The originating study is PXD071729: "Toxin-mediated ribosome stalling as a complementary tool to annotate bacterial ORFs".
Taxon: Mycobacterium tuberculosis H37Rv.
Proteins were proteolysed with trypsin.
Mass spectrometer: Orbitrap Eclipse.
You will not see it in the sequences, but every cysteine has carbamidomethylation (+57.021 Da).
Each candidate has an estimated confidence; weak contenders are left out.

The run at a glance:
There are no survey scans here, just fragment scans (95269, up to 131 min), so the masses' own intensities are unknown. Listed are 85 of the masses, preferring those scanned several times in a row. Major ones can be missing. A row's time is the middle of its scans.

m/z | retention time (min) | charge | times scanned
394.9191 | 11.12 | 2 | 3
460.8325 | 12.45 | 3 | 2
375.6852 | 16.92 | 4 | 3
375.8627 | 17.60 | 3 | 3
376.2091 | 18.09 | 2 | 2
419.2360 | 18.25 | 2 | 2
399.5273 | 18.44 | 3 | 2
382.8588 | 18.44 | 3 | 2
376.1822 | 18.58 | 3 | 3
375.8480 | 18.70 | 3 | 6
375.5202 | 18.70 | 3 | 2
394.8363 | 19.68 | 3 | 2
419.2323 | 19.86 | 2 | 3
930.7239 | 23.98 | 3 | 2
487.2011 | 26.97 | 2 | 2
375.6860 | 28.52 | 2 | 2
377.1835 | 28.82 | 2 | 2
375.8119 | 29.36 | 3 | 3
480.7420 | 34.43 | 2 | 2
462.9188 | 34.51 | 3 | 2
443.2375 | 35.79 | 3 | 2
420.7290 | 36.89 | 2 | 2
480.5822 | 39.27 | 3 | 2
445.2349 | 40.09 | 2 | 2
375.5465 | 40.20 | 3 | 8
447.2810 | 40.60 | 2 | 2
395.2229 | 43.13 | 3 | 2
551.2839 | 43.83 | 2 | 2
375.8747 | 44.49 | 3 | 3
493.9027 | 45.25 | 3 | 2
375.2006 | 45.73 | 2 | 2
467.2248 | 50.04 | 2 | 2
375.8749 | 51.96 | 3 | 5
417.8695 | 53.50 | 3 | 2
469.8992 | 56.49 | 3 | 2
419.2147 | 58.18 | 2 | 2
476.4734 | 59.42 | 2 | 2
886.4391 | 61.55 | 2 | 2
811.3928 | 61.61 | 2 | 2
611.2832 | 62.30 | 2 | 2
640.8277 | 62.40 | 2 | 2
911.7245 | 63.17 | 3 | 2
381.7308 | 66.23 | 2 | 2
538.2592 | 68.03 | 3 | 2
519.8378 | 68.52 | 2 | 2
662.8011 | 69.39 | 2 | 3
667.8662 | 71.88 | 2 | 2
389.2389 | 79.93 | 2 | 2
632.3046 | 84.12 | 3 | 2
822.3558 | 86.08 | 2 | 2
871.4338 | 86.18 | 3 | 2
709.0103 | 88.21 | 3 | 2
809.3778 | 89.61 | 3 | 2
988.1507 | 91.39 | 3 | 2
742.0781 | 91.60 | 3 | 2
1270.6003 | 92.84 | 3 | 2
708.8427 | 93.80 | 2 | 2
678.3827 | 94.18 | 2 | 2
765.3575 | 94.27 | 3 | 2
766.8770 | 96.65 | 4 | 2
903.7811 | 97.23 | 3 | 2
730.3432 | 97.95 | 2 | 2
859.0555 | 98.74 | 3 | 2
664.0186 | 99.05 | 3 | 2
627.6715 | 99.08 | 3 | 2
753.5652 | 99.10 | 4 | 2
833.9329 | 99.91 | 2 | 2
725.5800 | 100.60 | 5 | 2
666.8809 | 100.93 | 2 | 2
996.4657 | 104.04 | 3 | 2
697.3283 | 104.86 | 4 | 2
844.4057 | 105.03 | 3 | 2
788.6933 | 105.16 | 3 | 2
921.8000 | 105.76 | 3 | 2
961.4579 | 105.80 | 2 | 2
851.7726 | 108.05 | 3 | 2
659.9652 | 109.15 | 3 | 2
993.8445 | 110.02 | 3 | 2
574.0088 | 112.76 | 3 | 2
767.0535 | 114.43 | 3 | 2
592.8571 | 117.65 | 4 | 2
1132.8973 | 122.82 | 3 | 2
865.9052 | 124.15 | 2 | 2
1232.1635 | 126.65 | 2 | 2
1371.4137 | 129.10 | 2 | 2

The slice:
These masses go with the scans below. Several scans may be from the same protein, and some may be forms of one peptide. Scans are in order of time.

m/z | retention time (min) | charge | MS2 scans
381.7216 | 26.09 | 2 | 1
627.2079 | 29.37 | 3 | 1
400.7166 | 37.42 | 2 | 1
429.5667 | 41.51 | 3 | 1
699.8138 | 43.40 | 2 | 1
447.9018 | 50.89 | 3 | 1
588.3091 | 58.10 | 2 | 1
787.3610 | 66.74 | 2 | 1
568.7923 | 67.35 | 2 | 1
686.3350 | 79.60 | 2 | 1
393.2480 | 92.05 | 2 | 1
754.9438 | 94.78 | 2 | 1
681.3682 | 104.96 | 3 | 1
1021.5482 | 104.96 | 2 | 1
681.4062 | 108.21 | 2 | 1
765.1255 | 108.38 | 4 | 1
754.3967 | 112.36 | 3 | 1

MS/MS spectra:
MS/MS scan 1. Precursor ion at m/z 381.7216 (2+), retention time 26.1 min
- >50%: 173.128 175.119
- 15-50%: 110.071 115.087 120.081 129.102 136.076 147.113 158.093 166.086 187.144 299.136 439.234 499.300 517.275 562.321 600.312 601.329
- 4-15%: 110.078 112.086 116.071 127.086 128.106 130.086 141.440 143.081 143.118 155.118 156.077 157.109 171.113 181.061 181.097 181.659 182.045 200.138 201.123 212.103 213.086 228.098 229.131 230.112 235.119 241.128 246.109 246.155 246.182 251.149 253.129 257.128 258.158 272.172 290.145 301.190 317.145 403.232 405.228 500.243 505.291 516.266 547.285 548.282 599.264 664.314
Matches: no reliable match

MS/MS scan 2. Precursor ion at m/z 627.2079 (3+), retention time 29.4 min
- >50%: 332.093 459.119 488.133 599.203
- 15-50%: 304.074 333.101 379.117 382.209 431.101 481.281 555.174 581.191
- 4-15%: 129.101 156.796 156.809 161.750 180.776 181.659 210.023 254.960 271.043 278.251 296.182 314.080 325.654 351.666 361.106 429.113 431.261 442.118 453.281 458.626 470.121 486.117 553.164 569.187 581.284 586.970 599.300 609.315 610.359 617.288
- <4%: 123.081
Matches: no reliable match

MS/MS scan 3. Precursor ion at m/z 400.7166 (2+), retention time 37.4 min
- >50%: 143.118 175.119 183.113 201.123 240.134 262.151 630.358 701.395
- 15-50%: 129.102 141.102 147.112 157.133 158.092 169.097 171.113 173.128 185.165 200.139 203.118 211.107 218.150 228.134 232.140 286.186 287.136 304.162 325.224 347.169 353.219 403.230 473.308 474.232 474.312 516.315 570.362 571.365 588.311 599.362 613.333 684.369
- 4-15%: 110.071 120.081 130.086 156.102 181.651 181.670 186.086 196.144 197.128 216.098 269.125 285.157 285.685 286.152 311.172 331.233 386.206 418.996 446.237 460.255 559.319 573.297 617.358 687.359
Matches:
* LNVPDSR: confident, 98%
From: Phosphoribosylglycinamide formyltransferase 2 (purT, P95197)
Interpreted peaks:
y1: 175.119
y2: 262.151
b2: 228.134
a2: 200.139
y4: 474.232
y1-NH3: 158.092
b2-NH3: 211.107
y5: 573.297
Probable second peptide in the scan: VANLVER, charge 2, m/z 400.73; its peaks: b2 171.113, b3 285.157, y2 304.162, y3 403.230, y4 516.315, y5 630.358, y6 701.395

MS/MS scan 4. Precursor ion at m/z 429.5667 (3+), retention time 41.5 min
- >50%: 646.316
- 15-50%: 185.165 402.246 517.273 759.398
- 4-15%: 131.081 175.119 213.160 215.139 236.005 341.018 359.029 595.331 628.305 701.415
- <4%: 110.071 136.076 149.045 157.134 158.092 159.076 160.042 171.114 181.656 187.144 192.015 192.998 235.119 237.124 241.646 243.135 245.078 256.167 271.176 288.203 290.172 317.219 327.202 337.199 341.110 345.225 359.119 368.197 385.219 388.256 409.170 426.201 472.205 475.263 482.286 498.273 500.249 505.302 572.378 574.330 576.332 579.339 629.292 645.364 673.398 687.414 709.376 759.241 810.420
Matches:
* IVTYTNPSVHR: confident, 99%
From: CRISPR system endoribonuclease Csm6 (csm6, P71635)
Interpreted peaks:
a2: 185.165
y1: 175.119
b2: 213.160
y5: 595.331
y7: 810.420
imm(Y): 136.076
y1-NH3: 158.092
imm(H): 110.071
y6: 709.376
y4: 498.273
Probable second peptide in the scan: SAEALAAVK, charge 2, m/z 430.25; its peaks: b2 159.076, y3 317.219, y4 388.256, y6 572.378, y7 701.415

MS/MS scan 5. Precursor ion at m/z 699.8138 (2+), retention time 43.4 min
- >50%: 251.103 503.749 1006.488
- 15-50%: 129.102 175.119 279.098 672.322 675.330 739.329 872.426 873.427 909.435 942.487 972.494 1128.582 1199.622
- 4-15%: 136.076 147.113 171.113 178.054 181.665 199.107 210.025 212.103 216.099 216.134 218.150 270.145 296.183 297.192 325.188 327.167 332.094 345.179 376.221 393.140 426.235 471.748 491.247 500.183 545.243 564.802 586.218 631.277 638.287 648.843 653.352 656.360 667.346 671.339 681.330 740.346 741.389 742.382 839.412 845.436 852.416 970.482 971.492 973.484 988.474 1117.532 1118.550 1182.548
Matches:
* DYNPGLTM[+15.9949]DSAAK: confident, 99%
From: Conserved protein (Rv1810, O07222)
Interpreted peaks:
a2: 251.103
y10: 1006.488
y10^2: 503.749
y10-CH4SO: 942.487
y7: 739.329
y1-H2O: 129.102
b2: 279.098
y9: 909.435
y7-CH4SO: 675.330
y9-CH4SO: 845.436
y10-H2O: 988.474
y8: 852.416
imm(Y): 136.076
y6: 638.287
PGLTM[+15.9949]D internal: 631.277
y10-CH4SO^2: 471.748
b3: 393.140
y1: 147.113
y2: 218.150
y4: 376.221
y5: 491.247
Probable second peptide in the scan: TPAGVVMSHQNVR, charge 2, m/z 698.36; its peaks: y1 175.119, b2 199.107, b3 270.145, b4 327.167, b5 426.235, y5 653.352

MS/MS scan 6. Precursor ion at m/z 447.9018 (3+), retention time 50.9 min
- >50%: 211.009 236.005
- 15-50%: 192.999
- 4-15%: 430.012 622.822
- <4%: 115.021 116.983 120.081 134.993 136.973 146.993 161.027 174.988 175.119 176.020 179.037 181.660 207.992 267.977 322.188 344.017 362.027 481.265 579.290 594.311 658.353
Matches:
* PGPEFRPSEVAR: probable, 90%
From: Conserved protein (Rv3013, O53260)
Interpreted peaks:
y11^2: 622.822
y1: 175.119
y10^2: 594.311
y8^2: 481.265
y6: 658.353
imm(F): 120.081

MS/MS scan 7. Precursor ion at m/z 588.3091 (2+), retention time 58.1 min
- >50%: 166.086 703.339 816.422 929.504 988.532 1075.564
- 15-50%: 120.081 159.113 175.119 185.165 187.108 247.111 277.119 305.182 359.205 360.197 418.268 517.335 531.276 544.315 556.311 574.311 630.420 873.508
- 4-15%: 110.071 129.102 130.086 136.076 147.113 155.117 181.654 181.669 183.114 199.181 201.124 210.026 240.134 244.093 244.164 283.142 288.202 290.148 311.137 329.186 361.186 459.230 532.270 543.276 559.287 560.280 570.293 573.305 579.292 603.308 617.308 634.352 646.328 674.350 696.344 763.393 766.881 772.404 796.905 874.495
Matches:
* VM[+15.9949]LLGSAEPSR: confident, 99%
From: Phosphoribosylglycinamide formyltransferase 2 (purT, P95197)
Interpreted peaks:
y7: 703.339
y9: 929.504
y8: 816.422
b2: 247.111
b3: 360.197
y1: 175.119
y3: 359.205
parent-CH4SO^2: 556.311
b2-CH4SO: 183.114
y5: 559.287
y6: 646.328
LGSA internal: 329.186
Probable second peptide in the scan: VSDDQIVLSAK, charge 2, m/z 587.82; its peaks: y1 147.113, b2 187.108, y3 305.182, y4 418.268, y5 517.335, y6 630.420, y8 873.508, y9 988.532, y10 1075.564

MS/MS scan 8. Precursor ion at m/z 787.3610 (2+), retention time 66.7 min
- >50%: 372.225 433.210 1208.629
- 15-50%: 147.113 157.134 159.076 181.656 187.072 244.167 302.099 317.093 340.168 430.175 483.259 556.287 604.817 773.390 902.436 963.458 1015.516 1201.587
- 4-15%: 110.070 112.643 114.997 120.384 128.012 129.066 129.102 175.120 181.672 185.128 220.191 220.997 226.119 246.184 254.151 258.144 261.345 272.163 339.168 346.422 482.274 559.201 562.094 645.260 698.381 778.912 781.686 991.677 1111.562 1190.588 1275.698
Matches:
* DADAGELESWQPQK: confident, 99%
From: Phosphoribosylglycinamide formyltransferase 2 (purT, P95197)
Interpreted peaks:
y3: 372.225
b3: 302.099
y8: 1015.516
b2: 187.072
y6: 773.390
y10: 1201.587
a2: 159.076
y7: 902.436
y1: 147.113
y4-NH3: 483.259
y4-H2O: 482.274
b6: 559.201
y2-NH3: 258.144
y1-H2O: 129.102

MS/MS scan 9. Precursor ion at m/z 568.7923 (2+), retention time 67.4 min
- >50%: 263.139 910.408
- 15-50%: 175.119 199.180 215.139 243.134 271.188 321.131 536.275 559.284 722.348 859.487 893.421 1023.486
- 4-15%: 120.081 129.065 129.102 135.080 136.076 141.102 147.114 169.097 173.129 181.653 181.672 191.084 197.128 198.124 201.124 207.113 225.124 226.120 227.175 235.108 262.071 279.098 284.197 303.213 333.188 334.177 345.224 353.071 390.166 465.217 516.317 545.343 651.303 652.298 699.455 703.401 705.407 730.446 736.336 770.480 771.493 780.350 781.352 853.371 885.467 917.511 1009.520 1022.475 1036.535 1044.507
Matches:
* LLGMYPEGTR: confident, 99%
From: 1-acylglycerol-3-phosphate O-acyltransferase (Rv2182c, O53516)
Interpreted peaks:
y8: 910.408
y5: 559.284
a2: 199.180
y6: 722.348
y9: 1023.486
y1: 175.119
imm(Y): 136.076
b3: 284.197
b2: 227.175
y3: 333.188
YPE internal: 390.166
LGMY internal: 465.217

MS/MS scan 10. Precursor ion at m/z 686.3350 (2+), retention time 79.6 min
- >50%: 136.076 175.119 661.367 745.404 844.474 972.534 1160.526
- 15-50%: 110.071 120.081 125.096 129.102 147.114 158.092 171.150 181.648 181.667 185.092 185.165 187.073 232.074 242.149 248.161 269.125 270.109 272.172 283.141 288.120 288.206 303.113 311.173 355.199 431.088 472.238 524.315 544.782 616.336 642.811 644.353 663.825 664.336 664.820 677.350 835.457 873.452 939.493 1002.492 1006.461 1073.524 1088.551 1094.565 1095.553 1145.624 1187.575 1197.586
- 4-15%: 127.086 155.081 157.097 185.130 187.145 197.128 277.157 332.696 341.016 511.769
Matches:
* SPNAEWYLYTK: confident, 99%
From: CRISPR system endoribonuclease Csm6 (csm6, P71635)
Interpreted peaks:
imm(Y): 136.076
y7: 1002.492
y6: 873.452
y9: 1187.575
y2: 248.161
y1-H2O: 129.102
y1: 147.114
y8: 1073.524
y4: 524.315
b2: 185.092
y10^2: 642.811
a2: 157.097
Probable second peptide in the scan: ADTIQVTPQMLR, charge 2, m/z 686.87; its peaks: y1 175.119, b2 187.073, b3 288.120, y2 288.206, y5 644.353, y6 745.404, y7 844.474, y8 972.534

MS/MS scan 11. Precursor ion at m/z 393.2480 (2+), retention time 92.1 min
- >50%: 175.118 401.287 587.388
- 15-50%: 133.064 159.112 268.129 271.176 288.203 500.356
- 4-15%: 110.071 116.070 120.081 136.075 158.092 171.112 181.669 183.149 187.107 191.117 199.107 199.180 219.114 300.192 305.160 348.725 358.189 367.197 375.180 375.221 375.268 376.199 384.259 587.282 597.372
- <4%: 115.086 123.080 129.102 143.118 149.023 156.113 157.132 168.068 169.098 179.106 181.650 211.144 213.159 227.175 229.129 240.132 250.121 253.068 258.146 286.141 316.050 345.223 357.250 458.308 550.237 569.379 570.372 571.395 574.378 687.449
Matches:
* [+42.0106]-GVSVIIR: confident, 99%
From: Possible transcriptional regulatory protein (Rv2621c, I6Y187)
Interpreted peaks:
y5: 587.388
y1: 175.118
y3: 401.287
y4: 500.356
b3-H2O: 268.129
VS-CO internal: 159.112
y2-NH3: 271.176
y2: 288.203
b2: 199.107
y1-NH3: 158.092
a2: 171.112
SVI internal: 300.192
II-CO internal: 199.180
VS internal: 187.107
y3-NH3: 384.259
b4-H2O: 367.197
II internal: 227.175
b3: 286.141
y5-H2O: 569.379
VI internal: 213.159
a3: 258.146
VS-H2O internal: 169.098

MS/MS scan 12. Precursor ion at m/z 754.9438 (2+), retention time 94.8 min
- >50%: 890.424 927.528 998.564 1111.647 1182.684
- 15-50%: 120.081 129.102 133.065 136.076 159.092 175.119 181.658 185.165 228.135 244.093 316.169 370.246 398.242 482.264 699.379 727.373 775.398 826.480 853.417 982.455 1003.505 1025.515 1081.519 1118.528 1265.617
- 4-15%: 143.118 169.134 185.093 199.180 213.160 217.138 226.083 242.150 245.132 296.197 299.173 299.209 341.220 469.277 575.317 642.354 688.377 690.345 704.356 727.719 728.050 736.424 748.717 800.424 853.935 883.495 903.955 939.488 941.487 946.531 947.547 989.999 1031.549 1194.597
Matches:
* GLGVALATAPEVAIAR: probable, 90%
From: Phosphoribosylglycinamide formyltransferase 2 (purT, P95197)
Interpreted peaks:
y10: 998.564
y9: 927.528
y12: 1182.684
y11: 1111.647
y8: 826.480
y1: 175.119
b3: 228.135
a5: 370.246
b5: 398.242
a2: 143.118
LGVA internal: 341.220

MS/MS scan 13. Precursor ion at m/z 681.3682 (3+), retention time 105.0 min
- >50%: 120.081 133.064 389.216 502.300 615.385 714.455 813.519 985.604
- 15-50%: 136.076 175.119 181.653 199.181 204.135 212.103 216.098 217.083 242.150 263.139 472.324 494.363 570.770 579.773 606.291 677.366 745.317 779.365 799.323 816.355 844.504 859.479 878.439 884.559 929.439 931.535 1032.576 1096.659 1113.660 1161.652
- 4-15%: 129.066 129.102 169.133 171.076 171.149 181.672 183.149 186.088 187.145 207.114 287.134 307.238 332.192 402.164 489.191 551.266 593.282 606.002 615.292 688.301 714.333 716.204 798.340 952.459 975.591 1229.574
Matches:
* TNADSAQGALQTAVVLLGQGK: confident, 99%
From: 1-acylglycerol-3-phosphate O-acyltransferase (Rv2182c, O53516)
Interpreted peaks:
y4: 389.216
y7: 714.455
y6: 615.385
y8: 813.519
y5: 502.300
y10: 985.604
y9: 884.559
b9: 816.355
b2: 216.098
b8: 745.317
y11: 1113.660
y2: 204.135
LQ internal: 242.150
b9-NH3: 799.323
b10: 929.439
b9-H2O: 798.340
y3: 332.192
b4: 402.164
b3: 287.134
b7: 688.301
b13: 1229.574
b5: 489.191
NA internal: 186.088
y1-H2O: 129.102
GA internal: 129.066

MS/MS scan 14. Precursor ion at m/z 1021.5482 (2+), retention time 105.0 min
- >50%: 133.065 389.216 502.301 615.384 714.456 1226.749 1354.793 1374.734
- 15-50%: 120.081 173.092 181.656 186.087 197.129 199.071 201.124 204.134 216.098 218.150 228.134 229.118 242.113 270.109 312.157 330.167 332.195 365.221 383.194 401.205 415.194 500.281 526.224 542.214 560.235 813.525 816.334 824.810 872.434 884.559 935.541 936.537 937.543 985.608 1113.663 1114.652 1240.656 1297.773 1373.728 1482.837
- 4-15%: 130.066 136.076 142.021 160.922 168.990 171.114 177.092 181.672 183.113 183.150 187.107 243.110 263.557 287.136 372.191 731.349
The same neutral mass as scan 13, in a different charge state and at about the same time. The peaks in common include that scan's y4, y5, y6, y7, y8, y9, y10 and y11.
Matches:
* TNADSAQGALQTAVVLLGQGK: confident, 99%
From: 1-acylglycerol-3-phosphate O-acyltransferase (Rv2182c, O53516)
Interpreted peaks:
y6: 615.384
y4: 389.216
y14: 1354.793
y5: 502.301
y12: 1226.749
y7: 714.456
b2: 216.098
y11: 1113.663
y8: 813.525
y10: 985.608
b3-NH3: 270.109
y9: 884.559
y2: 204.134
b2-NH3: 199.071
y13: 1297.773
b6: 560.235
b6-H2O: 542.214
TA internal: 173.092
y3: 332.195
NA internal: 186.087
y4-NH3: 372.191
b3: 287.136
y2-NH3: 187.107
GQG internal: 243.110
AV internal: 171.114

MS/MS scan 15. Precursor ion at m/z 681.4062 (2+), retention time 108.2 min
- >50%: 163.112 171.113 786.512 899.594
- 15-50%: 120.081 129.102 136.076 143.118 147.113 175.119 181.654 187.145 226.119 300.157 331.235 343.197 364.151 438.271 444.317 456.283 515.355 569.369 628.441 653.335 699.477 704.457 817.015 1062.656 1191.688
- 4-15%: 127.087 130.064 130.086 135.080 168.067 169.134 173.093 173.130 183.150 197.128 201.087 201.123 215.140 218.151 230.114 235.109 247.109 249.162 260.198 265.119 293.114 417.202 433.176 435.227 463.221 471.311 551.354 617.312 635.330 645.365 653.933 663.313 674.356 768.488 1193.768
Matches:
* VAEYISALALLAK: confident, 99%
From: CRISPR system endoribonuclease Csm6 (csm6, P71635)
Interpreted peaks:
y8: 786.512
b2: 171.113
y9: 899.594
b3: 300.157
y10: 1062.656
a2: 143.118
y11: 1191.688
imm(Y): 136.076
y1-H2O: 129.102
y5: 515.355
y7: 699.477
y3: 331.235
y6: 628.441
y4: 444.317
y1: 147.113
AEY internal: 364.151
SALA internal: 343.197
y2-NH3: 201.123
y2: 218.151
AE internal: 201.087
EY-CO internal: 265.119
y1-NH3: 130.086
y8-H2O: 768.488
EY internal: 293.114
a4: 435.227
b4: 463.221
AE-CO internal: 173.093

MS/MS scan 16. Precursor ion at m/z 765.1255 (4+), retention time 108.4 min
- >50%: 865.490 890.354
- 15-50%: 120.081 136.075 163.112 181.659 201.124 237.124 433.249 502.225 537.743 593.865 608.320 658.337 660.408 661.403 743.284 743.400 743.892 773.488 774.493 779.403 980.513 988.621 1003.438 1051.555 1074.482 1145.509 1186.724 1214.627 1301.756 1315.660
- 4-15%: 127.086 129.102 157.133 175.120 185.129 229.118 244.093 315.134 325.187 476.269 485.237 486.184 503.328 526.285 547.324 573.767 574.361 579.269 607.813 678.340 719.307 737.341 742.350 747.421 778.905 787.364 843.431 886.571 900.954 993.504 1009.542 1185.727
Matches:
* DPTGDDAAFLAALDQAGITYADPGHAITAAK: probable, 95%
From: Conserved protein (Rv1810, O07222)
Interpreted peaks:
y9: 865.490
b9: 890.354
b8: 743.284
y10: 980.513
imm(F): 120.081
b10: 1003.438
y11: 1051.555
y13: 1315.660
b12: 1145.509
y13^2: 658.337
y15^2: 743.400
imm(Y): 136.075
y12^2 isotope: 608.320
y12: 1214.627
y9^2: 433.249
b11: 1074.482
y2-NH3: 201.124
y16^2 isotope: 779.403
y12^2: 607.813
y6: 574.361
LA-CO internal: 157.133
LA internal: 185.129
y1-H2O: 129.102
y16^2: 778.905
DQ internal: 244.093
y11^2: 526.285
LD internal: 229.118
b5: 486.184
y5: 503.328

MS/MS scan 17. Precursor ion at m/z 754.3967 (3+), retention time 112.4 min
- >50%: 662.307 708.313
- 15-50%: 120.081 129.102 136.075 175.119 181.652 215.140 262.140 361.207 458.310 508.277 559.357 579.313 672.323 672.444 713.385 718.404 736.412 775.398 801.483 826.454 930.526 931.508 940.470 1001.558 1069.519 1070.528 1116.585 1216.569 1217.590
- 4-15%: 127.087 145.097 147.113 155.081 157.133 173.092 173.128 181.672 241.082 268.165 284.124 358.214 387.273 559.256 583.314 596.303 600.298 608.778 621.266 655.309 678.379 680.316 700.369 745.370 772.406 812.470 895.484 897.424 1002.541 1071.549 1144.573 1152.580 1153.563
Matches:
* IADQSVVVTMTDAEELTAVIR: confident, 99%
From: Phosphoribosylglycinamide formyltransferase 2 (purT, P95197)
Interpreted peaks:
y5: 559.357
y8: 930.526
y6: 672.444
y7: 801.483
y1: 175.119
y10: 1116.585
y9: 1001.558
y4: 458.310
b7: 713.385
b6-H2O: 596.303
y3: 387.273
a2: 157.133
b9-H2O: 895.484

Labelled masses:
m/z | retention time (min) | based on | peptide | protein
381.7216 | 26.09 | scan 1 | unknown | -
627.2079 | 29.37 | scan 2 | unknown | -
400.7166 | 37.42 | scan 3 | LNVPDSR | purT
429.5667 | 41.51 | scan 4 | IVTYTNPSVHR | csm6
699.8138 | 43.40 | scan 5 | DYNPGLTM[+15.9949]DSAAK | Conserved protein (O07222)
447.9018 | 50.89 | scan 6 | PGPEFRPSEVAR | Conserved protein (O53260)
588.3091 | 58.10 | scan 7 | VM[+15.9949]LLGSAEPSR | purT
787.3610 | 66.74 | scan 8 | DADAGELESWQPQK | purT
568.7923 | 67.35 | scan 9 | LLGMYPEGTR | 1-acylglycerol-3-phosphate O-acyltransferase (O53516)
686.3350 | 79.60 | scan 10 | SPNAEWYLYTK | csm6
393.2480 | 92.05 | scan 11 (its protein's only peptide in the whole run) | [+42.0106]-GVSVIIR | Possible transcriptional regulatory protein (I6Y187) (rests on one peptide)
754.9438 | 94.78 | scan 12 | GLGVALATAPEVAIAR | purT
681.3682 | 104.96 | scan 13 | TNADSAQGALQTAVVLLGQGK | 1-acylglycerol-3-phosphate O-acyltransferase (O53516)
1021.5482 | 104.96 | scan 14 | TNADSAQGALQTAVVLLGQGK | 1-acylglycerol-3-phosphate O-acyltransferase (O53516)
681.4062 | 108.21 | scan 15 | VAEYISALALLAK | csm6
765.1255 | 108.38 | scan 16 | DPTGDDAAFLAALDQAGITYADPGHAITAAK | Conserved protein (O07222)
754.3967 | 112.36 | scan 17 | IADQSVVVTMTDAEELTAVIR | purT

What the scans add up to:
- Scans 3, 7, 8, 12 and 17: 5 peptides of Phosphoribosylglycinamide formyltransferase 2 (purT, P95197). These scans cover residues 28-38, 65-85, 250-263, 387-402 and 412-418 of its 419 residues.
- Scans 4, 10 and 15: 3 peptides of CRISPR system endoribonuclease Csm6 (csm6, P71635). These scans cover residues 66-76, 247-259 and 319-329 of its 415 residues.
- Scans 5 and 16: 2 peptides of Conserved protein (Rv1810, O07222). These scans cover residues 36-66 and 87-99 of its 118 residues.
- Scans 9, 13 and 14: 2 peptides of 1-acylglycerol-3-phosphate O-acyltransferase (Rv2182c, O53516). These scans cover residues 92-122 of its 247 residues.